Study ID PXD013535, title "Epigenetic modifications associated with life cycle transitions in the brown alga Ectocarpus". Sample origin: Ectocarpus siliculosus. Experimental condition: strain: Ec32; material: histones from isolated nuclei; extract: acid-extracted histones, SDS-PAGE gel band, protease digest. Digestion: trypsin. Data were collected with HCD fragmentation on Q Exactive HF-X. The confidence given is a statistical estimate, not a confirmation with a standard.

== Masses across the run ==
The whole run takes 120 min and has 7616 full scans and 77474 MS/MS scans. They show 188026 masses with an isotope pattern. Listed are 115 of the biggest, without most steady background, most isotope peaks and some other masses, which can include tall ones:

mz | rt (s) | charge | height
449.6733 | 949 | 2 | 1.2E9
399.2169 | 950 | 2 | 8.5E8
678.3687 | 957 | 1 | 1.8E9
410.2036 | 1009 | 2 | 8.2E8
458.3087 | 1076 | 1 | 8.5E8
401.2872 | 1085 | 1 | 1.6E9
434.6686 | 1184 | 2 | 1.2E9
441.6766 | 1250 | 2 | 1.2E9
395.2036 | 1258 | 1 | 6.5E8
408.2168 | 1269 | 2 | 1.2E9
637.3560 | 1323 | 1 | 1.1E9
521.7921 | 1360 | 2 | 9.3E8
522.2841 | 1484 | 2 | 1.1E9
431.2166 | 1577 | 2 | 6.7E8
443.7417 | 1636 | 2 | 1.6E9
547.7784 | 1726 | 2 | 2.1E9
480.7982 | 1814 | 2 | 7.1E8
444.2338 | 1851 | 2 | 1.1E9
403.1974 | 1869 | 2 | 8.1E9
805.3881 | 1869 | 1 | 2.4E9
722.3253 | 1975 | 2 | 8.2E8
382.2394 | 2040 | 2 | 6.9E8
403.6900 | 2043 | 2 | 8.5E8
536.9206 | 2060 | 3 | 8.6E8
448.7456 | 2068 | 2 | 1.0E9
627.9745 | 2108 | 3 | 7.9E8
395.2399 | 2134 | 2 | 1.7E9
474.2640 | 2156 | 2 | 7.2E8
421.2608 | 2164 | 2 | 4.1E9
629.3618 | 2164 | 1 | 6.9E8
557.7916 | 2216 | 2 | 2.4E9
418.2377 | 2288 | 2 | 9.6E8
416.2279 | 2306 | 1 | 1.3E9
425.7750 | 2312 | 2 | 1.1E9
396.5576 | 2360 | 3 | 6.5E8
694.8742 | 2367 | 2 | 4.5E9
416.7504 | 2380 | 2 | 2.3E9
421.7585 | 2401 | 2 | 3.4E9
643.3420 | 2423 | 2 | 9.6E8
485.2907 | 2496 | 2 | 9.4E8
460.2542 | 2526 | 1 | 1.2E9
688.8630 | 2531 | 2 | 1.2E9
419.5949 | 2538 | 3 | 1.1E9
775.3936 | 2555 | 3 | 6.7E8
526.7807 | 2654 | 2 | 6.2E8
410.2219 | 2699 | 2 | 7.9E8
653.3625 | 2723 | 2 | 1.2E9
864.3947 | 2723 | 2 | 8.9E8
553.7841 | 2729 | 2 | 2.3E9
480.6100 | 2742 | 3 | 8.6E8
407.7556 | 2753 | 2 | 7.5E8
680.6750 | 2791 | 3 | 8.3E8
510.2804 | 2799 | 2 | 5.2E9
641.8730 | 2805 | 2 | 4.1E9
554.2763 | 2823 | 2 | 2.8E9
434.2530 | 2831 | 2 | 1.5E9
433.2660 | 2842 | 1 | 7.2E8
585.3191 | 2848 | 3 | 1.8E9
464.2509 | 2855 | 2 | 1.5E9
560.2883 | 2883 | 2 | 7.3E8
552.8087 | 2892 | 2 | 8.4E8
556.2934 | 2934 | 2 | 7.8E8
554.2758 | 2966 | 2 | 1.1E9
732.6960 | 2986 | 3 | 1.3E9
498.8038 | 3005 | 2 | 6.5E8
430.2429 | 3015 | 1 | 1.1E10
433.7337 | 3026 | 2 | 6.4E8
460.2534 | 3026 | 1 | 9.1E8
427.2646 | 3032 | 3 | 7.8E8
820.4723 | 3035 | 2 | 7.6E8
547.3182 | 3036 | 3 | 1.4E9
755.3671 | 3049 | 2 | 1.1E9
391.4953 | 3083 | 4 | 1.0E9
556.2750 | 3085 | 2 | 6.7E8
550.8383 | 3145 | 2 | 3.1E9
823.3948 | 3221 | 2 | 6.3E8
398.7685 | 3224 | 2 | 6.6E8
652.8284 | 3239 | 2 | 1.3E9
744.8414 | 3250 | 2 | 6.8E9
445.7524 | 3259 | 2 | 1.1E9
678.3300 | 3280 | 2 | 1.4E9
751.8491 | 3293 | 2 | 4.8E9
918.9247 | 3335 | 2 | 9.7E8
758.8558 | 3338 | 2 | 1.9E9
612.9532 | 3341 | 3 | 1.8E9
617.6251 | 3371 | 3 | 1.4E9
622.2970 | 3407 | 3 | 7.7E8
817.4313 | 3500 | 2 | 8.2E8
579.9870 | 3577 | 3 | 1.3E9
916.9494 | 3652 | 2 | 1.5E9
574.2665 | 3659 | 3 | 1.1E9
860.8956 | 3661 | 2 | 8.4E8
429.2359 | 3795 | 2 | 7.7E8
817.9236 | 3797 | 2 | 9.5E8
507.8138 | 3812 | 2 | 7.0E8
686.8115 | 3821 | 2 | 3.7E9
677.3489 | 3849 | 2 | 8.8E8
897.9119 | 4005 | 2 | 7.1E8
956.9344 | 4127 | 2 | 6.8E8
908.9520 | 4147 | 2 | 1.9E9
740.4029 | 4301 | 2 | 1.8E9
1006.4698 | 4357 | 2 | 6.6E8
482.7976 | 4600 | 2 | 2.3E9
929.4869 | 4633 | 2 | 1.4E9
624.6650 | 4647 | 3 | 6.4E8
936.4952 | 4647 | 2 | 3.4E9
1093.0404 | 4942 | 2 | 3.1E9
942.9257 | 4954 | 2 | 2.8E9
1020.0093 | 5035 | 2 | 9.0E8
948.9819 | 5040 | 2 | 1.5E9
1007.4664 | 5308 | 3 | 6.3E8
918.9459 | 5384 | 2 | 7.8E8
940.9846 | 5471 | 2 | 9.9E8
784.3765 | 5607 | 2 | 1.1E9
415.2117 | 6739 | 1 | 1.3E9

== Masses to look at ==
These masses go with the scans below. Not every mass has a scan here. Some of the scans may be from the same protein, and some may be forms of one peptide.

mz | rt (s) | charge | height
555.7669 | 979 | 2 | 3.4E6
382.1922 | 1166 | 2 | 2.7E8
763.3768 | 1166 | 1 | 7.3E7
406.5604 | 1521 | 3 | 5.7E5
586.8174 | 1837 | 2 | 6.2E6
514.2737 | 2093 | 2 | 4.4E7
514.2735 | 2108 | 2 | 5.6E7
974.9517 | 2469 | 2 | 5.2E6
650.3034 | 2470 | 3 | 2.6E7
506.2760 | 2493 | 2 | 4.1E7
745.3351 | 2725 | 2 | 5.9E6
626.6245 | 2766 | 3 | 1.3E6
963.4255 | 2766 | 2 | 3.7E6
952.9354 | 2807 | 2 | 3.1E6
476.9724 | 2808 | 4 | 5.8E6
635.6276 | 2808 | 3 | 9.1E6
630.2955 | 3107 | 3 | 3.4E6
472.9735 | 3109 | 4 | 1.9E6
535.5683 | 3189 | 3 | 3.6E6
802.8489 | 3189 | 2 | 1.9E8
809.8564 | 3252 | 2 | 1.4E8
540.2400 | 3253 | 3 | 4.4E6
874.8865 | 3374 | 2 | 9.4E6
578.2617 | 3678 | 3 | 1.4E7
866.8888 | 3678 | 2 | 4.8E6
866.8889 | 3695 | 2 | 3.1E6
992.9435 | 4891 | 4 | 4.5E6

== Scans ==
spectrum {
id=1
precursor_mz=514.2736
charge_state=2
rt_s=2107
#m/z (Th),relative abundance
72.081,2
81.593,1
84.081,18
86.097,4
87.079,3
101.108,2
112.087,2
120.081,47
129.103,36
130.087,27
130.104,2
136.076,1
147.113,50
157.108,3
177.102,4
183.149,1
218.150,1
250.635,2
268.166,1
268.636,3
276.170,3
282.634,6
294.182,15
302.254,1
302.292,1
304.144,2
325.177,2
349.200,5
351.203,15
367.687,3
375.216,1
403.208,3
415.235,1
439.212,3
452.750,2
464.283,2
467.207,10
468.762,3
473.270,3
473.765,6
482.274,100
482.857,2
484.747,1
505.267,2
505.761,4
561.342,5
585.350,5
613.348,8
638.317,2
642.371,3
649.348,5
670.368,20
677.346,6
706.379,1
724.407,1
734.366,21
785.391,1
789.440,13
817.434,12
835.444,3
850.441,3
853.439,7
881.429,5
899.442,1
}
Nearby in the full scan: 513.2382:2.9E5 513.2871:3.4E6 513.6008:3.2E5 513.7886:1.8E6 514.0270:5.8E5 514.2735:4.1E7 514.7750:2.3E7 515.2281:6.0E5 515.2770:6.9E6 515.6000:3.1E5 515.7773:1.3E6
Best hit: RM(ox)YPLGFK
Confidence: 99%
Protein: Alkaline phosphatase (Esi_0016_0048, D7FLI4)
Annotated peaks: imm K-NH3 at 84.081 | imm L/I at 86.097 | imm K at 101.108 | imm R-NH3 at 112.087 | imm F at 120.081 | y1-H2O at 129.103 | y1-NH3 at 130.087 | imm Y at 136.076 | y1 at 147.113 | int. PLG at 268.166 | y2-H2O at 276.170 | b4²⁺ at 282.634 | y2 at 294.182 | b2 at 304.144 | y3 at 351.203 | b6²⁺ at 367.687 | b3-CH4SO at 403.208 | int. PLGF at 415.235 | a3 at 439.212 | y4 at 464.283 | b3 at 467.207 | parent-CH4SO²⁺ at 482.274 | parent-H2O²⁺ at 505.267 | parent-NH3²⁺ at 505.761 | y5 at 561.342 | b5-CH4SO at 613.348 | a5 at 649.348 | b6-CH4SO at 670.368 | b5 at 677.346 | y6 at 724.407 | b6 at 734.366 | b7-CH4SO at 817.434 | a7 at 853.439 | b7 at 881.429

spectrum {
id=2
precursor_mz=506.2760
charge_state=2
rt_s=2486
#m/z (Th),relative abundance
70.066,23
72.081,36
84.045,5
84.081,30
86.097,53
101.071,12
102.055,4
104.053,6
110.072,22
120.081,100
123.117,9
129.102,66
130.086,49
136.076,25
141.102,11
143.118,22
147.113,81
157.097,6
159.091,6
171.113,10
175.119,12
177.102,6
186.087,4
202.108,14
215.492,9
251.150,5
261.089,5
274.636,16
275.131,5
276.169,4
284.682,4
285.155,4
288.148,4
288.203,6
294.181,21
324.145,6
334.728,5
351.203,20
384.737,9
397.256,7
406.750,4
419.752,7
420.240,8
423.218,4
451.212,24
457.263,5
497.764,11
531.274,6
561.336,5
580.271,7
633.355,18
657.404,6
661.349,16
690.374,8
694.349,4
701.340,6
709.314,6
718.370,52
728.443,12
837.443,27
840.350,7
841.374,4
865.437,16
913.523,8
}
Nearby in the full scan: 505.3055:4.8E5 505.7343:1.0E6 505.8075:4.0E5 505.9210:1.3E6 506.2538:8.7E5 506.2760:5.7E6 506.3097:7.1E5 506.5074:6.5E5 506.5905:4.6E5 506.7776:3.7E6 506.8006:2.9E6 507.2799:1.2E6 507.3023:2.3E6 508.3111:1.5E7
Compared with scan 1, the neutral mass is about 16.00 Da lighter. The peaks in common include that scan's y1, y2, y3 and y5. Shifted by that mass, divided by the ion's charge: that scan's b2 to 288.148, b3 to 451.212, b4²⁺ to 274.636, b5 to 661.349, b6 to 718.370.
Best hit: RMYPLGFK
Confidence: 99%
Protein: Alkaline phosphatase (Esi_0016_0048, D7FLI4)
Annotated peaks: imm P at 70.066 | imm K-NH3 at 84.081 | imm L/I at 86.097 | imm M at 104.053 | imm F at 120.081 | y1-H2O at 129.102 | y1-NH3 at 130.086 | imm Y at 136.076 | int. LG-CO at 143.118 | y1 at 147.113 | int. LG at 171.113 | b4²⁺ at 274.636 | y2-H2O at 276.169 | b2 at 288.148 | y2 at 294.181 | y3 at 351.203 | a3 at 423.218 | b3 at 451.212 | parent-NH3²⁺ at 497.764 | y5 at 561.336 | a5 at 633.355 | b5 at 661.349 | a6 at 690.374 | b6-NH3 at 701.340 | b6 at 718.370 | a7 at 837.443 | b7 at 865.437
Probable second peptide in the scan: VGQAFLHLK/2 at m/z 506.80, with b2 at 157.097 | b3 at 285.155 | y3 at 397.256 | y5 at 657.404 | y6 at 728.443 | y8 at 913.523

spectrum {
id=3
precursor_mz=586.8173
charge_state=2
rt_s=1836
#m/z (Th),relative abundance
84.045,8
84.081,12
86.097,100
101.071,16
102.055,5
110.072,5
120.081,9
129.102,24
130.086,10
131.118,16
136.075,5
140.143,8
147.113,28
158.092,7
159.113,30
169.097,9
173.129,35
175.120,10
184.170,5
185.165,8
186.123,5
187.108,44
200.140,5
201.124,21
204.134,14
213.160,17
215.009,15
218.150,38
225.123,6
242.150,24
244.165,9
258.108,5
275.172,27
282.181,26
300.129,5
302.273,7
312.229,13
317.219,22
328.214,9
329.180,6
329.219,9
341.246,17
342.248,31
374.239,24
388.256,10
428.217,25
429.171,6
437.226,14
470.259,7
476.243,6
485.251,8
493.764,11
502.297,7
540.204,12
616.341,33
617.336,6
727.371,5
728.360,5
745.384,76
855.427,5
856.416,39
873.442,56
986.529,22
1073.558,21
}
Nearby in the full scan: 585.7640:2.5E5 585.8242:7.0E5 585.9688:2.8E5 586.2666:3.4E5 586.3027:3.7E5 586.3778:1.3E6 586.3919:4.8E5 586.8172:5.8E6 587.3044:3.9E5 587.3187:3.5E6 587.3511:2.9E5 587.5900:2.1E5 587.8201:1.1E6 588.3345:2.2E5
Best hit: VSLQENNAVAK
Confidence: 99%
Protein: Alkaline phosphatase (Esi_0016_0048, D7FLI4)
Annotated peaks: imm E-H2O at 84.045 | imm K-NH3 at 84.081 | imm L/I at 86.097 | imm Q at 101.071 | imm E at 102.055 | y1-H2O at 129.102 | y1-NH3 at 130.086 | y1 at 147.113 | a2 at 159.113 | b2-H2O at 169.097 | b2 at 187.108 | y2-H2O at 200.140 | y2-NH3 at 201.124 | y2 at 218.150 | int. LQ at 242.150 | int. QE at 258.108 | b3-H2O at 282.181 | int. NNA at 300.129 | y3 at 317.219 | int. SLQ at 329.180 | y4 at 388.256 | y8-H2O²⁺ at 428.217 | int. ENNA at 429.171 | y8²⁺ at 437.226 | y9-NH3²⁺ at 485.251 | y9²⁺ at 493.764 | y5 at 502.297 | y6 at 616.341 | y7-H2O at 727.371 | y7-NH3 at 728.360 | y7 at 745.384 | y8-H2O at 855.427 | b8 at 856.416 | y8 at 873.442 | y9 at 986.529 | y10 at 1073.558

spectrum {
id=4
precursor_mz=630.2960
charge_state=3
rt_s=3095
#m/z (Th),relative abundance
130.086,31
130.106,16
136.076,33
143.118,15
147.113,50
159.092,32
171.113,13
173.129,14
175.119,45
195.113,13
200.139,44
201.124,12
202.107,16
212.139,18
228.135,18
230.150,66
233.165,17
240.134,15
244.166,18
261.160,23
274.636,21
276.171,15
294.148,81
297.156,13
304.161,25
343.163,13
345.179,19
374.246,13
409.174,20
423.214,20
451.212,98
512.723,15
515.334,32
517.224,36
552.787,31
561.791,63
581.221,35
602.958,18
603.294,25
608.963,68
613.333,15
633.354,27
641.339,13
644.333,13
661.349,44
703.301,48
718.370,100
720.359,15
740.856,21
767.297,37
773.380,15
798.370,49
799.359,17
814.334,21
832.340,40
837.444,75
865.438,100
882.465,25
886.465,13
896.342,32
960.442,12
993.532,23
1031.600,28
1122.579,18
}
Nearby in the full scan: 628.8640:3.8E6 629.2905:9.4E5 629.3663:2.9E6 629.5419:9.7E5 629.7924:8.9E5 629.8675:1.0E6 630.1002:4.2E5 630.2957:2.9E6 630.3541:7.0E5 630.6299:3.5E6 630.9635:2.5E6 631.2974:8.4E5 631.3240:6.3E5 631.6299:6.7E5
Against scan 2, the neutral mass is about 877.33 Da heavier. Recurring here: that scan's b3, b4²⁺, b5, b6, b7 and y1.
Best hit: RMYPLGFKEWGDDM(ox)K
Confidence: 99%
Protein: Alkaline phosphatase (Esi_0016_0048, D7FLI4)
Annotated peaks: y1-NH3 at 130.086 | imm Y at 136.076 | int. LG-CO at 143.118 | y1 at 147.113 | imm W at 159.092 | int. LG at 171.113 | y2-CH4SO at 230.150 | b4²⁺ at 274.636 | int. FK at 276.171 | y2 at 294.148 | y3-CH4SO at 345.179 | y3 at 409.174 | a3 at 423.214 | b3 at 451.212 | y8²⁺ at 512.723 | y5-CH4SO at 517.224 | b9-H2O²⁺ at 552.787 | b9²⁺ at 561.791 | y5 at 581.221 | parent-CH4SO³⁺ at 608.963 | a5 at 633.354 | b5 at 661.349 | y6-CH4SO at 703.301 | b6 at 718.370 | b12²⁺ at 740.856 | y6 at 767.297 | b13²⁺ at 798.370 | a7 at 837.444 | b7 at 865.438 | y7 at 896.342 | y8-CH4SO at 960.442 | b8 at 993.532 | b9 at 1122.579
Probable second peptide in the scan: LFLLEKPDER/2 at m/z 630.35, with y1 at 175.119 | b2 at 261.160 | y2 at 304.161 | b3 at 374.246 | y5 at 644.333 | y6 at 773.380 | y7 at 886.465

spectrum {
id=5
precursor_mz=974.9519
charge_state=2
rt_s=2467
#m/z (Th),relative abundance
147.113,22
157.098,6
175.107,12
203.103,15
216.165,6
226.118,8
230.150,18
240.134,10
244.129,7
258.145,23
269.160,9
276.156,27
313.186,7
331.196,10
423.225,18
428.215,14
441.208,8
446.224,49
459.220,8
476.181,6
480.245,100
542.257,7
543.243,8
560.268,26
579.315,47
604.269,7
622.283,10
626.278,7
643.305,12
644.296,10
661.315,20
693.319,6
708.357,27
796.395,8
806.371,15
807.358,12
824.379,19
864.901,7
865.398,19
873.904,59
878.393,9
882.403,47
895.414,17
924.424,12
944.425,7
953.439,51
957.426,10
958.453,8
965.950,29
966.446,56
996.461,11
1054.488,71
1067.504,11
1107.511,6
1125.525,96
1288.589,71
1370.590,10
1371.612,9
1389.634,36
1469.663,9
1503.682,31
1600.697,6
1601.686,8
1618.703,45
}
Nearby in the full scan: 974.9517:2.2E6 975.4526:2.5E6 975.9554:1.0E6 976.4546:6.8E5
Best hit: TTKDNTYATAC(pam)EVGFEK
Confidence: 90%
Protein: Alkaline phosphatase (Esi_0016_0048, D7FLI4)
Annotated peaks: y1 at 147.113 | int. VG at 157.098 | a2 at 175.107 | b2 at 203.103 | int. TK at 230.150 | int. KD at 244.129 | y2-H2O at 258.145 | y2 at 276.156 | b3-H2O at 313.186 | b3 at 331.196 | y3 at 423.225 | b4-H2O at 428.215 | b4 at 446.224 | int. TKDN at 459.220 | int. TAC(pam)E at 476.181 | y4 at 480.245 | b5-H2O at 542.257 | b5-NH3 at 543.243 | b5 at 560.268 | y5 at 579.315 | b6-H2O at 643.305 | b6 at 661.315 | y6 at 708.357 | b7-H2O at 806.371 | b7-NH3 at 807.358 | b7 at 824.379 | y15-H2O²⁺ at 864.901 | y15-NH3²⁺ at 865.398 | y15²⁺ at 873.904 | b8-NH3 at 878.393 | y7 at 882.403 | b8 at 895.414 | y16²⁺ at 924.424 | y8 at 953.439 | parent-H2O²⁺ at 965.950 | parent-NH3²⁺ at 966.446 | b9 at 996.461 | y9 at 1054.488 | b10 at 1067.504 | y10-H2O at 1107.511 | y10 at 1125.525 | y11 at 1288.589 | b12 at 1370.590 | y12 at 1389.634 | b13 at 1469.663 | y13 at 1503.682 | y14-H2O at 1600.697 | y14-NH3 at 1601.686 | y14 at 1618.703

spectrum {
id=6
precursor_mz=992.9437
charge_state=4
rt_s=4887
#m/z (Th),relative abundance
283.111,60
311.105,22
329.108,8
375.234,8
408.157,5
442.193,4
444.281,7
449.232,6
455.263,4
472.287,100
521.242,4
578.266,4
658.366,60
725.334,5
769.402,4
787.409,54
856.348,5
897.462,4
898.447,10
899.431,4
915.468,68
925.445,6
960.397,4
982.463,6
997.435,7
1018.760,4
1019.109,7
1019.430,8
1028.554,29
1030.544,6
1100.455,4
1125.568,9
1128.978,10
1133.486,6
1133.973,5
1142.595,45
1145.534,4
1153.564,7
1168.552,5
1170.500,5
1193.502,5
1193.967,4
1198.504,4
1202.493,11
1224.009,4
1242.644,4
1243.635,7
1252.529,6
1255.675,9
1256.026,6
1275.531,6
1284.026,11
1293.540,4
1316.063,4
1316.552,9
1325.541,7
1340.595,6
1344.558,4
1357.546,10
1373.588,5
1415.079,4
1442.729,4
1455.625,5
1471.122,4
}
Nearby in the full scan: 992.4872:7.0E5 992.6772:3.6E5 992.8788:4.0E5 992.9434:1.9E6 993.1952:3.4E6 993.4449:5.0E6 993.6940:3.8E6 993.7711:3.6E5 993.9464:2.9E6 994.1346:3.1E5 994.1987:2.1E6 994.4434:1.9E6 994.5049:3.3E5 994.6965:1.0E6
Best hit: M(ox)YPLGFKEWGDDM(diox)KFDASDEDGMINLQEWPTVR
Confidence: 40%
Also possible: M(ox)YPLGFKEWGDDMKFDASDEDGM(diox)INLQEWPTVR - 40%
These differ only in where the modification sits.
Protein: Alkaline phosphatase (Esi_0016_0048, D7FLI4), if the peptide is right
Annotated peaks for the first candidate: a2 at 283.111 | b2 at 311.105 | y3 at 375.234 | b3 at 408.157 | y7-H2O²⁺ at 449.232 | y4-NH3 at 455.263 | y4 at 472.287 | b4 at 521.242 | b5 at 578.266 | y5 at 658.366 | b6 at 725.334 | y6-H2O at 769.402 | y6 at 787.409 | y7-H2O at 897.462 | y7-NH3 at 898.447 | y7 at 915.468 | b8 at 982.463 | b26³⁺ at 1018.760 | y8 at 1028.554 | y9-NH3 at 1125.568 | y9 at 1142.595 | b9 at 1168.552 | y10 at 1255.675 | b11 at 1340.595 | b23²⁺ at 1357.546 | b12 at 1455.625 | b25²⁺ at 1471.122

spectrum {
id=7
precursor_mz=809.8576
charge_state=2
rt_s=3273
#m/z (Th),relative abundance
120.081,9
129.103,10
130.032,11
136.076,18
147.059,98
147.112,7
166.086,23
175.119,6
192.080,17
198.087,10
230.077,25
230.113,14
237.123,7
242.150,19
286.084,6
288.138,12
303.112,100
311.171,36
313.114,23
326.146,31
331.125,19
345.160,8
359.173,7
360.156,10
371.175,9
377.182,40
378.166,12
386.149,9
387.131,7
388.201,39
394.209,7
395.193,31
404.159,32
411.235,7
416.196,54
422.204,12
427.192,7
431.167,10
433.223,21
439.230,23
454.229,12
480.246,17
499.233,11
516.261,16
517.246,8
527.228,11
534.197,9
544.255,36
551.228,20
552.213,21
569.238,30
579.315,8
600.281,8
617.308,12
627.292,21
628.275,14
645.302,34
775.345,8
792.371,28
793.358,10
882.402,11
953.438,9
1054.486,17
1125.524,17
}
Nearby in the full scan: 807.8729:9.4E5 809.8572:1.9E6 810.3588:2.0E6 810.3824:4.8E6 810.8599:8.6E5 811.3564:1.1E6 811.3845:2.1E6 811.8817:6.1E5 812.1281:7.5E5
Best hit: DNTYATAC(pam)EVGFEK
Confidence: 40%
Protein: Alkaline phosphatase (Esi_0016_0048, D7FLI4), if the peptide is right
Annotated peaks: imm F at 120.081 | y1-H2O at 129.103 | imm Y at 136.076 | y1 at 147.112 | b2 at 230.077 | b3-H2O at 313.114 | b3 at 331.125 | y4 at 480.246 | y5 at 579.315 | y7 at 882.402 | y8 at 953.438 | y9 at 1054.486 | y10 at 1125.524

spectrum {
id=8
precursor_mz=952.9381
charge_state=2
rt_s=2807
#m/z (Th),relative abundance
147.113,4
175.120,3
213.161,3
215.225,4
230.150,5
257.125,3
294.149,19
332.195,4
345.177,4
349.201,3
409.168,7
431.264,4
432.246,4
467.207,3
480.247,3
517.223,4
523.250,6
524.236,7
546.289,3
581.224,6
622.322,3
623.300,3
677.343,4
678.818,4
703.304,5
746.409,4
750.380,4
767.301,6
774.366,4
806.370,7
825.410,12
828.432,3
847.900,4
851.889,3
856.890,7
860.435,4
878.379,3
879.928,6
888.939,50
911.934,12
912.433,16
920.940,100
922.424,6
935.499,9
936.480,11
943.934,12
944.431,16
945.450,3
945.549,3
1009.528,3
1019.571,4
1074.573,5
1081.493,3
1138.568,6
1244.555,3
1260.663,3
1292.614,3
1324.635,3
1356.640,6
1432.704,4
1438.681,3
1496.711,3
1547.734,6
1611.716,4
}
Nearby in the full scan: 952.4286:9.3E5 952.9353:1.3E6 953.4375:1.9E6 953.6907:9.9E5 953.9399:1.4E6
Against scan 4, the neutral mass is about 16.00 Da heavier. Shared peaks include scan 4's y1, y2, y3, y5 and y6. Shifted by that mass, divided by the ion's charge: scan 4's b3 to 467.207, b5 to 677.343, b8 to 1009.528, b9 to 1138.568, b13²⁺ to 806.370.
Best hit: RM(ox)YPLGFKEWGDDM(ox)K
Confidence: 99%
Protein: Alkaline phosphatase (Esi_0016_0048, D7FLI4)
Annotated peaks: y1 at 147.113 | y2-CH4SO at 230.150 | y2 at 294.149 | y3-CH4SO at 345.177 | y3 at 409.168 | b3 at 467.207 | y5-CH4SO at 517.223 | y5 at 581.224 | b5 at 677.343 | y6-CH4SO at 703.304 | y6 at 767.301 | b13²⁺ at 806.370 | parent-CH4SO²⁺ at 920.940 | parent-H2O²⁺ at 943.934 | parent-NH3²⁺ at 944.431 | b8 at 1009.528 | b9-CH4SO at 1074.573 | b9 at 1138.568 | b10 at 1324.635 | b12-CH4SO at 1432.704 | y12 at 1438.681 | b12 at 1496.711 | b13-CH4SO at 1547.734 | b13 at 1611.716

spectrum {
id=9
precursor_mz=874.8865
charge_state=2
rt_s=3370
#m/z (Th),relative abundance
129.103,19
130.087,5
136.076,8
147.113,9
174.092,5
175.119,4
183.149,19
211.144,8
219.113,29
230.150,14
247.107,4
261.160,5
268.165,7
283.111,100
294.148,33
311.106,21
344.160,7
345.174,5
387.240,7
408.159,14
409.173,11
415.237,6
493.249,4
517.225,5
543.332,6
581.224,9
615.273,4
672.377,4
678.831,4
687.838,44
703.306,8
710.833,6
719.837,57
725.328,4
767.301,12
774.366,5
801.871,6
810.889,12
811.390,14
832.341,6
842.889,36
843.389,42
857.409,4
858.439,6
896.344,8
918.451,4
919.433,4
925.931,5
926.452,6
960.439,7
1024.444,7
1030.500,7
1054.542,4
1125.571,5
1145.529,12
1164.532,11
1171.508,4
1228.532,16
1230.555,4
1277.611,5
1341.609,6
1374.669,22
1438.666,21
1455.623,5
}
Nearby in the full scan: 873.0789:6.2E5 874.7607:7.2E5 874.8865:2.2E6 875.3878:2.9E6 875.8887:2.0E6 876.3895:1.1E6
Against scan 4, this peptide measures about 140.11 Da lighter. Shared peaks include that scan's y1, y2, y3, y5, y6 and y7. Moved by the same mass: that scan's b3 to 311.106 (b2 here), b7 to 725.328 (b6 here).
Best hit: M(ox)YPLGFKEWGDDM(ox)K
Confidence: 99%
Protein: Alkaline phosphatase (Esi_0016_0048, D7FLI4)
Annotated peaks: y1-H2O at 129.103 | y1-NH3 at 130.087 | imm Y at 136.076 | y1 at 147.113 | int. PL-CO at 183.149 | int. PL at 211.144 | y2-CH4SO at 230.150 | b2-CH4SO at 247.107 | int. PLG at 268.165 | a2 at 283.111 | y2 at 294.148 | b2 at 311.106 | b3-CH4SO at 344.160 | y3-CH4SO at 345.174 | b3 at 408.159 | y3 at 409.173 | int. PLGF at 415.237 | y5-CH4SO at 517.225 | int. PLGFK at 543.332 | y5 at 581.224 | y12-CH4SO²⁺ at 687.838 | y6-CH4SO at 703.306 | y12-H2O²⁺ at 710.833 | y12²⁺ at 719.837 | b6 at 725.328 | y6 at 767.301 | y7-CH4SO at 832.341 | parent-CH4SO²⁺ at 842.889 | parent-CH4SO²⁺ 13C at 843.389 | y7 at 896.344 | y8-CH4SO at 960.439 | y8 at 1024.444 | y10-CH4SO at 1164.532 | y9 at 1171.508 | y10 at 1228.532 | y11-CH4SO at 1277.611 | y11 at 1341.609 | y12-CH4SO at 1374.669 | y12 at 1438.666 | b12 at 1455.623

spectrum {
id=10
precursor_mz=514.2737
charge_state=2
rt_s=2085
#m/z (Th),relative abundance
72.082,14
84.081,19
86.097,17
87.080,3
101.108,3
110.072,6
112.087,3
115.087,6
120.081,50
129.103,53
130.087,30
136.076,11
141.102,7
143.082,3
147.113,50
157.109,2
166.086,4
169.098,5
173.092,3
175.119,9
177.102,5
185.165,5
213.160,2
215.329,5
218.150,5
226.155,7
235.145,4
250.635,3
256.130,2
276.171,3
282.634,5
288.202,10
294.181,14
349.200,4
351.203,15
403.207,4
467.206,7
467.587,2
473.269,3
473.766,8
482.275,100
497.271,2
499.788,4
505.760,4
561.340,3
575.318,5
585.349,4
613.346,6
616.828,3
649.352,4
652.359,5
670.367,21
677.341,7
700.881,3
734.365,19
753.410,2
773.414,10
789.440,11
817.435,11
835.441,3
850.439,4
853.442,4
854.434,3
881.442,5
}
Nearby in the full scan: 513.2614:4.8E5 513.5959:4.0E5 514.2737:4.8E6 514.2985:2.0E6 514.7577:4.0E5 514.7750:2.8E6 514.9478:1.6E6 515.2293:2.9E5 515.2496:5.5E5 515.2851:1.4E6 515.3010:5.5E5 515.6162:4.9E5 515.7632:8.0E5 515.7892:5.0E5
Same precursor as scan 1 and at about the same time. Shared peaks include that scan's b4²⁺, b5, b6, b7, y1, y2, y3 and y5.
Best hit: RM(ox)YPLGFK
Confidence: 99%
Protein: Alkaline phosphatase (Esi_0016_0048, D7FLI4)
Annotated peaks: imm K-NH3 at 84.081 | imm L/I at 86.097 | imm K at 101.108 | imm R-NH3 at 112.087 | imm F at 120.081 | y1-H2O at 129.103 | y1-NH3 at 130.087 | imm Y at 136.076 | y1 at 147.113 | y2-H2O at 276.171 | b4²⁺ at 282.634 | y2 at 294.181 | y3 at 351.203 | b3-CH4SO at 403.207 | b3 at 467.206 | parent-CH4SO²⁺ at 482.275 | parent-NH3²⁺ at 505.760 | y5 at 561.340 | b5-CH4SO at 613.346 | a5 at 649.352 | b6-CH4SO at 670.367 | b5 at 677.341 | b6 at 734.365 | b7-CH4SO at 817.435 | a7 at 853.442 | b7 at 881.442

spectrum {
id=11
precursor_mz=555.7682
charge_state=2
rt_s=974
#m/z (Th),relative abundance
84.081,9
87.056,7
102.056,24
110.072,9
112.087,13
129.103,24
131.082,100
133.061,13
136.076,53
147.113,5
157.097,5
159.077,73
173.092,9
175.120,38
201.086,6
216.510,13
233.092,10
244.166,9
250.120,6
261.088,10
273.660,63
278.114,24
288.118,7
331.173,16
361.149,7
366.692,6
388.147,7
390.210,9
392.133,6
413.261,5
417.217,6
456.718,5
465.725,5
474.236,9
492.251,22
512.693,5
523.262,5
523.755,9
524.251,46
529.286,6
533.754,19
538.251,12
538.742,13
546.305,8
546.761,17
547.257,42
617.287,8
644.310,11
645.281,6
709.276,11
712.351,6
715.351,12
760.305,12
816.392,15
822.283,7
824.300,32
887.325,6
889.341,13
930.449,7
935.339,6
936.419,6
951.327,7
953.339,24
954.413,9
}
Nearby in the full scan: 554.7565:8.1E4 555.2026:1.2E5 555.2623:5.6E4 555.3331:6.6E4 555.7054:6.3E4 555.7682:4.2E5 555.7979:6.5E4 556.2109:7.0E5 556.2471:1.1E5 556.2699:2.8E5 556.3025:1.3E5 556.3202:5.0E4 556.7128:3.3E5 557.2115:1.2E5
Best hit: YNTADRTNR
Confidence: 98%
Protein: Alkaline phosphatase (Esi_0016_0048, D7FLI4)
Annotated peaks: imm N at 87.056 | imm R-NH3 at 112.087 | imm Y at 136.076 | y1 at 175.120 | a2 at 250.120 | b2-NH3 at 261.088 | y4²⁺ at 273.660 | b2 at 278.114 | int. TAD at 288.118 | y5²⁺ at 331.173 | b3-H2O at 361.149 | y6²⁺ at 366.692 | y3 at 390.210 | y7²⁺ at 417.217 | y8-NH3²⁺ at 465.725 | y8²⁺ at 474.236 | y4-NH3 at 529.286 | parent-H2O²⁺ at 546.761 | parent-NH3²⁺ at 547.257 | y5-NH3 at 644.310 | y6-NH3 at 715.351 | y7-NH3 at 816.392 | y8-NH3 at 930.449 | b8 at 936.419

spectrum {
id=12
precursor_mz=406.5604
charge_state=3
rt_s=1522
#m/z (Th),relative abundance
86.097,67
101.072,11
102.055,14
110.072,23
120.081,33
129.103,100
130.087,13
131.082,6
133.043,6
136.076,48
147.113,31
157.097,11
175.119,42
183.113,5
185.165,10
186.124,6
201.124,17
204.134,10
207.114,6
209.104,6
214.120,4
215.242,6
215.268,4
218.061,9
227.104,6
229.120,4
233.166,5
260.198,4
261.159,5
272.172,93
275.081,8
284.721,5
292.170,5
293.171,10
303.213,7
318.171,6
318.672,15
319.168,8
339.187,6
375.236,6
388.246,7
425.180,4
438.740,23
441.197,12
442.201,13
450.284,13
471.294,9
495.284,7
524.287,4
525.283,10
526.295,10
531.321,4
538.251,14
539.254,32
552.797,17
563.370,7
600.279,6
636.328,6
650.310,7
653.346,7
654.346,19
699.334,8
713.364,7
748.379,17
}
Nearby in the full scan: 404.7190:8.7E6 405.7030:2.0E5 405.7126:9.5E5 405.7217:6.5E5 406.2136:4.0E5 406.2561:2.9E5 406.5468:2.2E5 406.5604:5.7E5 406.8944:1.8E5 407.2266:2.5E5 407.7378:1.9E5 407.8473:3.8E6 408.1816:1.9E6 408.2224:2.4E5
Best hit: IDIKGC(cam)EVKR
Confidence: 99%
Protein: Alkaline phosphatase (Esi_0016_0048, D7FLI4)
Annotated peaks: imm L/I at 86.097 | imm E at 102.055 | imm C(cam) at 133.043 | y1 at 175.119 | a2 at 201.124 | b2 at 229.120 | y2 at 303.213 | y7²⁺ at 438.740 | y8²⁺ at 495.284 | y4 at 531.321 | y9²⁺ at 552.797 | y6 at 748.379

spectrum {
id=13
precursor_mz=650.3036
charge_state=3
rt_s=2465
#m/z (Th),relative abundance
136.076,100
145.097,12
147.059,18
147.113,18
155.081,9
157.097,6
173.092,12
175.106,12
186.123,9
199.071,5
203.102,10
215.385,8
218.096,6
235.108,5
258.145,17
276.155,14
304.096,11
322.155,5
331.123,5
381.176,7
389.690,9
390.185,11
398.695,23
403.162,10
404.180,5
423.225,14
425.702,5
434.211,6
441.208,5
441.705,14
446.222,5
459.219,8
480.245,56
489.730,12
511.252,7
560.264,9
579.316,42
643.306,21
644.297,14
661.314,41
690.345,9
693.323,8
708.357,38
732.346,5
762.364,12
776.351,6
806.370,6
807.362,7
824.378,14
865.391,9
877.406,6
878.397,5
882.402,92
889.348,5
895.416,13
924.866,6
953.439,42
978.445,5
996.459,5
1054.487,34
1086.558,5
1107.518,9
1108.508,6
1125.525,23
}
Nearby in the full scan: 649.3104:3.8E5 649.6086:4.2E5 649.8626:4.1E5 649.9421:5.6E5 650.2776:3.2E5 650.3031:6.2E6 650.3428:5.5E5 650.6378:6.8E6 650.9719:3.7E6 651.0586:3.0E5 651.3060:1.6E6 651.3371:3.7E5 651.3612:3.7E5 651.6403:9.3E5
Same neutral mass as scan 5, at another charge and at about the same time. Shared peaks include that scan's y3, y4, y5, y6, y7, y8, y9 and y10.
Best hit: TTKDNTYATAC(pam)EVGFEK
Confidence: 90%
Protein: Alkaline phosphatase (Esi_0016_0048, D7FLI4)
Annotated peaks: imm Y at 136.076 | int. AT-CO at 145.097 | y1 at 147.113 | int. AT-H2O at 155.081 | b3-H2O²⁺ at 157.097 | int. AT at 173.092 | a2 at 175.106 | b2 at 203.102 | int. YA at 235.108 | y2-H2O at 258.145 | y2 at 276.155 | int. C(pam)E at 304.096 | b6-H2O²⁺ at 322.155 | int. DNT at 331.123 | int. C(pam)EV at 403.162 | b7-NH3²⁺ at 404.180 | y3 at 423.225 | y7²⁺ at 441.705 | b4 at 446.222 | int. TKDN at 459.219 | y4 at 480.245 | b9-H2O²⁺ at 489.730 | b5 at 560.264 | y5 at 579.316 | b6-H2O at 643.306 | parent-H2O³⁺ at 644.297 | b6 at 661.314 | y6-H2O at 690.345 | y6 at 708.357 | b7-H2O at 806.370 | b7 at 824.378 | b8-H2O at 877.406 | y7 at 882.402 | b8 at 895.416 | y8 at 953.439 | b9-H2O at 978.445 | b9 at 996.459 | y9 at 1054.487 | y10-H2O at 1107.518 | y10 at 1125.525

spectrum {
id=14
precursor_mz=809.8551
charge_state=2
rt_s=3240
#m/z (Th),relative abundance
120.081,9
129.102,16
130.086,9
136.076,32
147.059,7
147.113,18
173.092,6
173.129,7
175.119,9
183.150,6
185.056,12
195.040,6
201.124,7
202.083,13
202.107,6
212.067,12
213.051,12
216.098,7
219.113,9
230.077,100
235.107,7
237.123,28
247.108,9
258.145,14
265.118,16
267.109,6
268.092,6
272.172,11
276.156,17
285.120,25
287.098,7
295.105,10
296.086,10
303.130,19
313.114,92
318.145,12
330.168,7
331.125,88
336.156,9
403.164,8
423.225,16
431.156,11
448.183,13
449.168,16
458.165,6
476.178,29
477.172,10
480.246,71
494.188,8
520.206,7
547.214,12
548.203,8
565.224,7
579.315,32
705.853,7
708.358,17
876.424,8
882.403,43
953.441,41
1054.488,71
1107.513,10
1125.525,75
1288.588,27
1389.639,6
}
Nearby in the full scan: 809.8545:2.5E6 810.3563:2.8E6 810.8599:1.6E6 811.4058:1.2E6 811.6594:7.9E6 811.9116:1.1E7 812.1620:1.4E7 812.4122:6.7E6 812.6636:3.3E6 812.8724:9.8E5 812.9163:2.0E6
Against scan 13, the neutral mass is about 330.19 Da lighter. The peaks in common include scan 13's y3, y4, y5, y6, y7, y8, y9 and y10. Shifted by that mass: that scan's b5 to 230.077 (b2 here), b6 to 331.125 (b3 here), b7 to 494.188 (b4 here), b8 to 565.224 (b5 here).
Best hit: DNTYATAC(pam)EVGFEK
Confidence: 90%
Protein: Alkaline phosphatase (Esi_0016_0048, D7FLI4)
Annotated peaks: imm F at 120.081 | y1-H2O at 129.102 | y1-NH3 at 130.086 | imm Y at 136.076 | y1 at 147.113 | int. AT at 173.092 | a2 at 202.083 | b2-H2O at 212.067 | b2-NH3 at 213.051 | int. NT at 216.098 | b2 at 230.077 | int. YA at 235.107 | int. TY-CO at 237.123 | int. TY-H2O at 247.108 | y2-H2O at 258.145 | int. TY at 265.118 | y2 at 276.156 | a3 at 303.130 | b3-H2O at 313.114 | int. TYA-H2O at 318.145 | b3 at 331.125 | int. TYA at 336.156 | int. C(pam)EV at 403.164 | y3 at 423.225 | b4-H2O at 476.178 | y4 at 480.246 | b4 at 494.188 | b5-H2O at 547.214 | b5-NH3 at 548.203 | b5 at 565.224 | y5 at 579.315 | y6 at 708.358 | y7 at 882.403 | y8 at 953.441 | y9 at 1054.488 | y10-H2O at 1107.513 | y10 at 1125.525 | y11 at 1288.588 | y12 at 1389.639

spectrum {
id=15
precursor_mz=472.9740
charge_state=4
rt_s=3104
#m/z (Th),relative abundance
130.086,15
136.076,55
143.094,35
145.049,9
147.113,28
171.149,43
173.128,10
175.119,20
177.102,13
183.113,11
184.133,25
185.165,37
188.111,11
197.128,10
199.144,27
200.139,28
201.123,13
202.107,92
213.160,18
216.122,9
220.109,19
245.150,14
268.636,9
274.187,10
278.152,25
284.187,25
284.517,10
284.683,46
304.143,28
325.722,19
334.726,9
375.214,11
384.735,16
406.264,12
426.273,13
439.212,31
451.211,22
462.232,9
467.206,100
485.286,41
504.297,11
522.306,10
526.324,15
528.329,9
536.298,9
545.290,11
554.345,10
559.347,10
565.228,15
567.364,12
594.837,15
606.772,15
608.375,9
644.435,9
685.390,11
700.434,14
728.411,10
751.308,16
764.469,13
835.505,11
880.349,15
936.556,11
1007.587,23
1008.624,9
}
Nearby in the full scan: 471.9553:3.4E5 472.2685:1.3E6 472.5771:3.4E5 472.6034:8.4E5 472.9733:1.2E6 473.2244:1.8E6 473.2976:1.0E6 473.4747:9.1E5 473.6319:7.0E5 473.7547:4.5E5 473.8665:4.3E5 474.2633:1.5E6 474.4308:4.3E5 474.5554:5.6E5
Relative to scan 8, this peptide measures about 15.99 Da lighter. Shared peaks include that scan's b3 and y1. Shifted by that mass: scan 8's y2 to 278.152, y5 to 565.228, y6 to 751.308.
Best hit: RM(ox)YPLGFKEWGDDMK
Confidence: 99%
Protein: Alkaline phosphatase (Esi_0016_0048, D7FLI4)
Annotated peaks: y1-NH3 at 130.086 | imm Y at 136.076 | y1 at 147.113 | y2 at 278.152 | b2 at 304.143 | a3 at 439.212 | int. GFKE at 462.232 | b3 at 467.206 | y5 at 565.228 | y10²⁺ at 606.772 | y6 at 751.308 | y7 at 880.349
Probable second peptide in the scan: VVVIATAGVYGIKK/3 at m/z 473.30, with b2 at 199.144 | y5 at 608.375 | y7 at 764.469 | y8 at 835.505 | y9 at 936.556 | y10 at 1007.587

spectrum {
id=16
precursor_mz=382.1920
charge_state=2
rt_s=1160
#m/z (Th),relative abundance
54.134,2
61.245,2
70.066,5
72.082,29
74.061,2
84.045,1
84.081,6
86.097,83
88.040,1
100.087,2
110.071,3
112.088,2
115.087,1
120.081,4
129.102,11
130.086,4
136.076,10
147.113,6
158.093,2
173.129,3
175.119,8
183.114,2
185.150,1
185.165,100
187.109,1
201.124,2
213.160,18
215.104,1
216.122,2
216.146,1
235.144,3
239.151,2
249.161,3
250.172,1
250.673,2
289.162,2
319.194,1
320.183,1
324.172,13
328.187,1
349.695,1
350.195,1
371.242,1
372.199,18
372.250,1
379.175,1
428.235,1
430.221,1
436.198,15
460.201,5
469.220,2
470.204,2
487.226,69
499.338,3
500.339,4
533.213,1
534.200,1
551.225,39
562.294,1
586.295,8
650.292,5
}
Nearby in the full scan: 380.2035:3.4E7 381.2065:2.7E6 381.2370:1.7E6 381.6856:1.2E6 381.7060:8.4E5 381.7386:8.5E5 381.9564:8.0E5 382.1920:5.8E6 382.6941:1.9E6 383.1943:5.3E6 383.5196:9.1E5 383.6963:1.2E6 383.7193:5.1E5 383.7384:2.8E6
Best hit: LVDGGM(ox)R
Confidence: 99%
Protein: Alkaline phosphatase (Esi_0016_0048, D7FLI4)
Annotated peaks: imm V at 72.082 | imm L/I at 86.097 | imm D at 88.040 | imm R-NH3 at 112.088 | y1-NH3 at 158.093 | y1 at 175.119 | a2 at 185.165 | int. VD-CO at 187.109 | b2 at 213.160 | int. VD at 215.104 | b3 at 328.187 | parent-CH4SO²⁺ at 350.195 | y4-CH4SO at 372.199 | y3 at 379.175 | y4 at 436.198 | y5-CH4SO at 487.226 | y5-H2O at 533.213 | y5-NH3 at 534.200 | y5 at 551.225 | y6-CH4SO at 586.295 | y6 at 650.292

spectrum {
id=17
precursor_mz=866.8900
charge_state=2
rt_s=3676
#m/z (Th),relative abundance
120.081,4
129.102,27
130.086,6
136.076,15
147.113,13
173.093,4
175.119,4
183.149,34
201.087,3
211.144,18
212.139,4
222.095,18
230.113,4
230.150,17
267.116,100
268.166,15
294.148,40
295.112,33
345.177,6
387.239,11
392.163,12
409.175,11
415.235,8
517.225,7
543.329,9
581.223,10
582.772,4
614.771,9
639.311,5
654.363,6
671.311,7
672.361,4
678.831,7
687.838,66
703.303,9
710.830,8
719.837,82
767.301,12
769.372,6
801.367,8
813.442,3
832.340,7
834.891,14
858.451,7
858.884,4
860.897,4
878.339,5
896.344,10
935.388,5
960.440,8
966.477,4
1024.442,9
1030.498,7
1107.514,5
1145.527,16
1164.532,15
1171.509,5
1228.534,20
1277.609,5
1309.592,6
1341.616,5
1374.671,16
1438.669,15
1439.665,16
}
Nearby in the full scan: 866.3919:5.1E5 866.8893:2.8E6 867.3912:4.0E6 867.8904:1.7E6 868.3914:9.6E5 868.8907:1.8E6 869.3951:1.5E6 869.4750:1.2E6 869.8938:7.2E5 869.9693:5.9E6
Against scan 9, this peptide measures about 15.99 Da lighter. The peaks in common include that scan's y6, y7, y8, y9, y10, y11, y12 and y12²⁺. Shifted by that mass: that scan's b2 to 295.112, b3 to 392.163.
Best hit: MYPLGFKEWGDDM(ox)K
Confidence: 99%
Protein: Alkaline phosphatase (Esi_0016_0048, D7FLI4)
Annotated peaks: imm F at 120.081 | y1-H2O at 129.102 | y1-NH3 at 130.086 | imm Y at 136.076 | y1 at 147.113 | int. PL-CO at 183.149 | int. PL at 211.144 | y2-CH4SO at 230.150 | a2 at 267.116 | int. PLG at 268.166 | y2 at 294.148 | b2 at 295.112 | y3-CH4SO at 345.177 | b3 at 392.163 | y3 at 409.175 | int. PLGF at 415.235 | y5-CH4SO at 517.225 | int. PLGFK at 543.329 | y5 at 581.223 | y10-CH4SO²⁺ at 582.772 | y10²⁺ at 614.771 | y11-CH4SO²⁺ at 639.311 | y11²⁺ at 671.311 | y12-CH4SO²⁺ at 687.838 | y6-CH4SO at 703.303 | y12-H2O²⁺ at 710.830 | y12²⁺ at 719.837 | y6 at 767.301 | y13-CH4SO²⁺ at 769.372 | y13²⁺ at 801.367 | parent-CH4SO²⁺ at 834.891 | y7-H2O at 878.339 | y7 at 896.344 | y8-CH4SO at 960.440 | b8 at 966.477 | y8 at 1024.442 | y9-CH4SO at 1107.514 | y10-CH4SO at 1164.532 | y9 at 1171.509 | y10 at 1228.534 | y11-CH4SO at 1277.609 | y11 at 1341.616 | y12-CH4SO at 1374.671 | y12 at 1438.669 | y12 13C at 1439.665

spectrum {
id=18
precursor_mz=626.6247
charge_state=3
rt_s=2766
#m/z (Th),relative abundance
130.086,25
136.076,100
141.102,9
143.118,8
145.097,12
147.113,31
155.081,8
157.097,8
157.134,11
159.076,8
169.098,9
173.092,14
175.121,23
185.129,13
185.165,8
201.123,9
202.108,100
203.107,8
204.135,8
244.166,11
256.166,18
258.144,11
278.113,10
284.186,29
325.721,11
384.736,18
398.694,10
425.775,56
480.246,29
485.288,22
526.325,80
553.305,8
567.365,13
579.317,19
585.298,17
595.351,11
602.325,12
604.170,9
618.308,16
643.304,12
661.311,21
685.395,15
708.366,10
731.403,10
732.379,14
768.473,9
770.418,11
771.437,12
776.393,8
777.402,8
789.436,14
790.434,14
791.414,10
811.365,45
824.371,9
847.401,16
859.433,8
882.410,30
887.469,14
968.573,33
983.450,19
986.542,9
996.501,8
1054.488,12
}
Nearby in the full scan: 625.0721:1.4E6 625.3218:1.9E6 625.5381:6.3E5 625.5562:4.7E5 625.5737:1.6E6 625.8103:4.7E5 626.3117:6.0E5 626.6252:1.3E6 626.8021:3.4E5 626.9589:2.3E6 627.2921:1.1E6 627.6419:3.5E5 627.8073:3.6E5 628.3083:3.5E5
Compared with scan 13, this peptide measures about 71.04 Da lighter. The peaks in common include scan 13's b2, b6, b7, y1, y4, y5 and y6. Shifted by that mass: scan 13's y7 to 811.365, y8 to 882.410, y9 to 983.450, y10 to 1054.488.
Best hit: TTKDNTYATACEVGFEK
Confidence: 99%
Protein: Alkaline phosphatase (Esi_0016_0048, D7FLI4)
Annotated peaks: y1-NH3 at 130.086 | imm Y at 136.076 | y1 at 147.113 | b3-H2O²⁺ at 157.097 | b2 at 203.107 | y2-H2O at 258.144 | y4 at 480.246 | y5 at 579.317 | b6-H2O at 643.304 | b6 at 661.311 | y6 at 708.366 | y7 at 811.365 | b7 at 824.371 | y8 at 882.410 | y9 at 983.450 | y10 at 1054.488

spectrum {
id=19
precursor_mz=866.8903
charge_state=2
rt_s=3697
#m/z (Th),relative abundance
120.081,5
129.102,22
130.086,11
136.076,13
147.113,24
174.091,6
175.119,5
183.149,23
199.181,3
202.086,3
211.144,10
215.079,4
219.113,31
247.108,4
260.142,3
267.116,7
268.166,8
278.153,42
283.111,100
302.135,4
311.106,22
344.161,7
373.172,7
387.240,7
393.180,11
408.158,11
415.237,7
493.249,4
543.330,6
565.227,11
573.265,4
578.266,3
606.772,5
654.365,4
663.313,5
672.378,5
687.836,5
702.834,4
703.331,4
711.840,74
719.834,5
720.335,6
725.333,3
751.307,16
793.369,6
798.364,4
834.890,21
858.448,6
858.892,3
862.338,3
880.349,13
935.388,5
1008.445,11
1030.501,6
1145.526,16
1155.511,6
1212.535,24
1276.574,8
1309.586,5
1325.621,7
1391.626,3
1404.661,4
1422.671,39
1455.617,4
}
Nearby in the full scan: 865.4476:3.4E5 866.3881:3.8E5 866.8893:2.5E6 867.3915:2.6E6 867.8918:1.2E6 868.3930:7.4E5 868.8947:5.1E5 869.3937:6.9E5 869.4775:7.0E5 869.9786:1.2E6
Relative to scan 9, the neutral mass is about 15.99 Da lighter. The peaks in common include that scan's b2, b3, b6, b12 and y1. Shifted by that mass: scan 9's y2 to 278.153, y3 to 393.180, y5 to 565.227, y6 to 751.307, y7 to 880.349.
Best hit: M(ox)YPLGFKEWGDDMK
Confidence: 99%
Protein: Alkaline phosphatase (Esi_0016_0048, D7FLI4)
Annotated peaks: imm F at 120.081 | y1-H2O at 129.102 | y1-NH3 at 130.086 | imm Y at 136.076 | y1 at 147.113 | int. PL-CO at 183.149 | int. PL at 211.144 | b2-CH4SO at 247.108 | y2-H2O at 260.142 | int. PLG at 268.166 | y2 at 278.153 | a2 at 283.111 | b2 at 311.106 | b3-CH4SO at 344.161 | y3 at 393.180 | b3 at 408.158 | int. PLGF at 415.237 | int. PLGFK at 543.330 | y5 at 565.227 | b5 at 578.266 | y10²⁺ at 606.772 | y11²⁺ at 663.313 | y12-H2O²⁺ at 702.834 | y12-NH3²⁺ at 703.331 | y12²⁺ at 711.840 | b6 at 725.333 | y6 at 751.307 | y13²⁺ at 793.369 | parent-CH4SO²⁺ at 834.890 | y7-H2O at 862.338 | y7 at 880.349 | y8 at 1008.445 | y9 at 1155.511 | y10 at 1212.535 | y11 at 1325.621 | b12-CH4SO at 1391.626 | y12-H2O at 1404.661 | y12 at 1422.671 | b12 at 1455.617

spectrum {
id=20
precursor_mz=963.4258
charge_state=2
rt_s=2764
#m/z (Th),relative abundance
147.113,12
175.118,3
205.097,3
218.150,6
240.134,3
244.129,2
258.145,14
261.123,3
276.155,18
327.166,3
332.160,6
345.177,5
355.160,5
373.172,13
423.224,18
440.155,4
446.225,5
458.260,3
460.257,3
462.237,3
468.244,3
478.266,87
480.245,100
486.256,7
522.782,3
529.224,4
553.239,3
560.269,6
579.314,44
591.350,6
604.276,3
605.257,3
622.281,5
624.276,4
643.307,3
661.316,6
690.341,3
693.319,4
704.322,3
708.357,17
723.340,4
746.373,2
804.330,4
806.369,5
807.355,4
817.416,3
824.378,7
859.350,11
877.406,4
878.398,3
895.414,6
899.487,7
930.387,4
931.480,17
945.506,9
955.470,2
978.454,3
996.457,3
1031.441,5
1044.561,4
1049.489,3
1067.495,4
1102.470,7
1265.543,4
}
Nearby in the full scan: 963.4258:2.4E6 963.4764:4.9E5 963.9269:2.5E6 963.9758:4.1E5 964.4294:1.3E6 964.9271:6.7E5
Against scan 18, this peptide measures about 47.98 Da heavier. The peaks in common include that scan's b6, b7, y1, y4, y5 and y6. Shifted by that mass: scan 18's y7 to 859.350, y8 to 930.387, y9 to 1031.441, y10 to 1102.470.
Best hit: TTKDNTYATAC(triox)EVGFEK
Confidence: 90%
Protein: Alkaline phosphatase (Esi_0016_0048, D7FLI4)
Annotated peaks: y1 at 147.113 | int. GF at 205.097 | int. KD at 244.129 | y2-H2O at 258.145 | y2 at 276.155 | int. TKD-H2O at 327.166 | int. TKD at 345.177 | y3 at 423.224 | b4 at 446.225 | y4-H2O at 462.237 | y4 at 480.245 | b5 at 560.269 | y5 at 579.314 | b6-H2O at 643.307 | b6 at 661.316 | y6-H2O at 690.341 | y6 at 708.357 | b7-H2O at 806.369 | b7-NH3 at 807.355 | b7 at 824.378 | y7 at 859.350 | b8-H2O at 877.406 | b8 at 895.414 | y8 at 930.387 | b9-H2O at 978.454 | b9 at 996.457 | y9 at 1031.441 | b10-H2O at 1049.489 | b10 at 1067.495 | y10 at 1102.470 | y11 at 1265.543

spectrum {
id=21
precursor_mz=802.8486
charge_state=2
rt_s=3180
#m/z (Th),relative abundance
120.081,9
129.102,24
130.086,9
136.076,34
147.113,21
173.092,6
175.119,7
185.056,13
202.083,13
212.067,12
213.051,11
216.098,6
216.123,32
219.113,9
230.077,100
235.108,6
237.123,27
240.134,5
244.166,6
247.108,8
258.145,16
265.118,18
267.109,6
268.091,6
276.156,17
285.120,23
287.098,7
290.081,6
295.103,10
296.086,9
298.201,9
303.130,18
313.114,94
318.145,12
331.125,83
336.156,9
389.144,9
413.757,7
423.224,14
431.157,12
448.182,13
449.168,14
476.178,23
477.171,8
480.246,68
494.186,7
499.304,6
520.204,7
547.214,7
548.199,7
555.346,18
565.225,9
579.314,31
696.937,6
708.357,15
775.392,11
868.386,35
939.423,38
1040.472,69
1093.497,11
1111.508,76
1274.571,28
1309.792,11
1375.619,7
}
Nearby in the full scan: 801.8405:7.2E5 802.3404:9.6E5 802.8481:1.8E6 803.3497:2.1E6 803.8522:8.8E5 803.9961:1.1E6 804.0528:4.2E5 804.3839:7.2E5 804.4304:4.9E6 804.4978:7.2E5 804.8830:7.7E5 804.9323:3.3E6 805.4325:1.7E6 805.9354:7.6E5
Compared with scan 14, the neutral mass is about 14.01 Da lighter. Shared peaks include that scan's b4, b5, y1, y2, y3, y4, y5 and y6. Moved by the same mass: that scan's y7 to 868.386, y8 to 939.423, y9 to 1040.472, y10 to 1111.508, y11 to 1274.571.
Best hit: DNTYATAC(cam)EVGFEK
Confidence: 99%
Protein: Alkaline phosphatase (Esi_0016_0048, D7FLI4)
Annotated peaks: imm F at 120.081 | y1-H2O at 129.102 | y1-NH3 at 130.086 | imm Y at 136.076 | y1 at 147.113 | int. AT at 173.092 | a2 at 202.083 | b2-H2O at 212.067 | b2-NH3 at 213.051 | int. NT at 216.098 | b2 at 230.077 | int. YA at 235.108 | int. TY-CO at 237.123 | int. TY-H2O at 247.108 | y2-H2O at 258.145 | int. TY at 265.118 | y2 at 276.156 | int. C(cam)E at 290.081 | a3 at 303.130 | b3-H2O at 313.114 | int. TYA-H2O at 318.145 | b3 at 331.125 | int. TYA at 336.156 | y3 at 423.224 | b4-H2O at 476.178 | y4 at 480.246 | b4 at 494.186 | b5-H2O at 547.214 | b5-NH3 at 548.199 | b5 at 565.225 | y5 at 579.314 | y6 at 708.357 | y7 at 868.386 | y8 at 939.423 | y9 at 1040.472 | y10-H2O at 1093.497 | y10 at 1111.508 | y11 at 1274.571 | y12 at 1375.619

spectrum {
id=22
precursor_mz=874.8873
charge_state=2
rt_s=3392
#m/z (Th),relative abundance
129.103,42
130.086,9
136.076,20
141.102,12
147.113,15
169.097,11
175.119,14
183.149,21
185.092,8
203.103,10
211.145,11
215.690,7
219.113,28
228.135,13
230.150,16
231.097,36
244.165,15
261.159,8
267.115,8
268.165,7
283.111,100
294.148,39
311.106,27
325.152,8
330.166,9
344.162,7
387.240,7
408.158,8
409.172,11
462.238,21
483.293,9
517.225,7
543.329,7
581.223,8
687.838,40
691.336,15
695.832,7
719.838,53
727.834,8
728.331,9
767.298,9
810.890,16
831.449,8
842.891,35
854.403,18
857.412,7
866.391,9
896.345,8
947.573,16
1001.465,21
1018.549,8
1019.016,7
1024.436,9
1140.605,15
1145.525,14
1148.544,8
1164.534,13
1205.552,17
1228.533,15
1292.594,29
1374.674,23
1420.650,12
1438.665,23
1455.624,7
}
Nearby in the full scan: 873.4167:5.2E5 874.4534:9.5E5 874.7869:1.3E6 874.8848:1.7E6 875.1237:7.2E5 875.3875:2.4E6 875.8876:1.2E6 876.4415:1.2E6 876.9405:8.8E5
Same precursor as scan 9 and at about the same time. The peaks in common include that scan's y3, y5, y6, y7, y8, y10, y12 and y12²⁺.
Best hit: M(ox)YPLGFKEWGDDM(ox)K
Confidence: 99%
Protein: Alkaline phosphatase (Esi_0016_0048, D7FLI4)
Annotated peaks: y1-H2O at 129.103 | y1-NH3 at 130.086 | imm Y at 136.076 | y1 at 147.113 | y2-CH4SO at 230.150 | int. PLG at 268.165 | a2 at 283.111 | y2 at 294.148 | b2 at 311.106 | b3-CH4SO at 344.162 | b3 at 408.158 | y3 at 409.172 | y5-CH4SO at 517.225 | int. PLGFK at 543.329 | y5 at 581.223 | y12-CH4SO²⁺ at 687.838 | y12²⁺ at 719.838 | y6 at 767.298 | parent-CH4SO²⁺ at 842.891 | y7 at 896.345 | y8 at 1024.436 | y10-CH4SO at 1164.534 | y10 at 1228.533 | y12-CH4SO at 1374.674 | y12-H2O at 1420.650 | y12 at 1438.665 | b12 at 1455.624

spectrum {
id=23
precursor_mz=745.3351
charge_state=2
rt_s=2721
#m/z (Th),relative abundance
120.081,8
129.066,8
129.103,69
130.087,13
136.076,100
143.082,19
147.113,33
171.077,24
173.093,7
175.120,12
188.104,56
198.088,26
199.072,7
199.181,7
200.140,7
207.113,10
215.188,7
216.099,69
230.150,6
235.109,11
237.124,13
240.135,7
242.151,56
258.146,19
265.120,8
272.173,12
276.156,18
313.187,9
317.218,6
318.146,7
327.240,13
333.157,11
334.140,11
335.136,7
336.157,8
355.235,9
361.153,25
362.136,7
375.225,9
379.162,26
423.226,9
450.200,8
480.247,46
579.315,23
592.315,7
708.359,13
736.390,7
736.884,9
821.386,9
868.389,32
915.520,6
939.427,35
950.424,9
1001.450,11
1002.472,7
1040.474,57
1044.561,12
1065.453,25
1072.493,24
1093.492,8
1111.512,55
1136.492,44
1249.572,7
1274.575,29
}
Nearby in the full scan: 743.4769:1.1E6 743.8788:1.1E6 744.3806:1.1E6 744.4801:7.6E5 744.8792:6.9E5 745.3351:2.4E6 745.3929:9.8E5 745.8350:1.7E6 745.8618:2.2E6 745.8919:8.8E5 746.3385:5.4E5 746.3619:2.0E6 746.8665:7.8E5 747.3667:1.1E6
Against scan 21, this peptide measures about 115.03 Da lighter. The peaks in common include that scan's y4, y5, y6, y7, y8, y9, y10 and y11. Shifted by that mass: that scan's b3 to 216.099 (b2 here), b4 to 379.162 (b3 here), b5 to 450.200 (b4 here).
Best hit: NTYATAC(cam)EVGFEK
Confidence: 99%
Protein: Alkaline phosphatase (Esi_0016_0048, D7FLI4)
Annotated peaks: imm F at 120.081 | y1-H2O at 129.103 | y1-NH3 at 130.087 | imm Y at 136.076 | y1 at 147.113 | int. AT at 173.093 | a2 at 188.104 | b2-H2O at 198.088 | b2-NH3 at 199.072 | int. YA-CO at 207.113 | b2 at 216.099 | int. YA at 235.109 | int. TY-CO at 237.124 | y2-H2O at 258.146 | int. TY at 265.120 | y2 at 276.156 | int. TYA-H2O at 318.146 | int. GFE at 334.140 | int. TYA at 336.157 | b3-H2O at 361.153 | b3-NH3 at 362.136 | b3 at 379.162 | y3 at 423.226 | b4 at 450.200 | y4 at 480.247 | y5 at 579.315 | y6 at 708.359 | y7 at 868.389 | y8 at 939.427 | y9 at 1040.474 | y10-H2O at 1093.492 | y10 at 1111.512 | y11 at 1274.575

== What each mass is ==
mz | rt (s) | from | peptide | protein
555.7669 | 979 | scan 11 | YNTADRTNR | Alkaline phosphatase (D7FLI4)
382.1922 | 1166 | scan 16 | LVDGGM(ox)R | Alkaline phosphatase (D7FLI4)
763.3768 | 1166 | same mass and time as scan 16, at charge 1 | LVDGGM(ox)R | Alkaline phosphatase (D7FLI4)
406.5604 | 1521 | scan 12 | IDIKGC(cam)EVKR | Alkaline phosphatase (D7FLI4)
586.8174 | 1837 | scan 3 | VSLQENNAVAK | Alkaline phosphatase (D7FLI4)
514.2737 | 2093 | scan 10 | RM(ox)YPLGFK | Alkaline phosphatase (D7FLI4)
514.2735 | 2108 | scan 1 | RM(ox)YPLGFK | Alkaline phosphatase (D7FLI4)
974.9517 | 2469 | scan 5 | TTKDNTYATAC(pam)EVGFEK | Alkaline phosphatase (D7FLI4)
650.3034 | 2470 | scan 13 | TTKDNTYATAC(pam)EVGFEK | Alkaline phosphatase (D7FLI4)
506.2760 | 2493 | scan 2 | RMYPLGFK | Alkaline phosphatase (D7FLI4)
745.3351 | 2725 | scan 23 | NTYATAC(cam)EVGFEK | Alkaline phosphatase (D7FLI4)
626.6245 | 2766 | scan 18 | TTKDNTYATACEVGFEK | Alkaline phosphatase (D7FLI4)
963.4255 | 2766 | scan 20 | TTKDNTYATAC(triox)EVGFEK | Alkaline phosphatase (D7FLI4)
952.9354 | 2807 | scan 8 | RM(ox)YPLGFKEWGDDM(ox)K | Alkaline phosphatase (D7FLI4)
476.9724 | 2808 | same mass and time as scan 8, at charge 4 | RM(ox)YPLGFKEWGDDM(ox)K | Alkaline phosphatase (D7FLI4)
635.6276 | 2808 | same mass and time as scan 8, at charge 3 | RM(ox)YPLGFKEWGDDM(ox)K | Alkaline phosphatase (D7FLI4)
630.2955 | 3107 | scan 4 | RMYPLGFKEWGDDM(ox)K | Alkaline phosphatase (D7FLI4)
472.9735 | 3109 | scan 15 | RM(ox)YPLGFKEWGDDMK | Alkaline phosphatase (D7FLI4)
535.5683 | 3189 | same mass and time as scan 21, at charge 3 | DNTYATAC(cam)EVGFEK | Alkaline phosphatase (D7FLI4)
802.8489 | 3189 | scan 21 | DNTYATAC(cam)EVGFEK | Alkaline phosphatase (D7FLI4)
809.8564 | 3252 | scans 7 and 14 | DNTYATAC(pam)EVGFEK | Alkaline phosphatase (D7FLI4)
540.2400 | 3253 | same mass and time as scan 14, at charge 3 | DNTYATAC(pam)EVGFEK | Alkaline phosphatase (D7FLI4)
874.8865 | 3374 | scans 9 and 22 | M(ox)YPLGFKEWGDDM(ox)K | Alkaline phosphatase (D7FLI4)
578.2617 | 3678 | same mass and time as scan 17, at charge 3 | MYPLGFKEWGDDM(ox)K | Alkaline phosphatase (D7FLI4)
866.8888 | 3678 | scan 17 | MYPLGFKEWGDDM(ox)K | Alkaline phosphatase (D7FLI4)
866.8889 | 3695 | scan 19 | M(ox)YPLGFKEWGDDMK | Alkaline phosphatase (D7FLI4)
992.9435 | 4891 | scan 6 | M(ox)YPLGFKEWGDDM(diox)KFDASDEDGMINLQEWPTVR (only a guess) | Alkaline phosphatase (D7FLI4), if the peptide is right

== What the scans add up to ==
- Scans 1, 2, 3, 4, 5, 8, 9, 10, 11, 12, 13, 14, 15, 16, 17, 18, 19, 20, 21, 22 and 23: 10 peptides of Alkaline phosphatase (Esi_0016_0048, D7FLI4). These scans cover residues 157-189 and 218-252 of its 503 residues. Scans 6 and 7 may belong here too.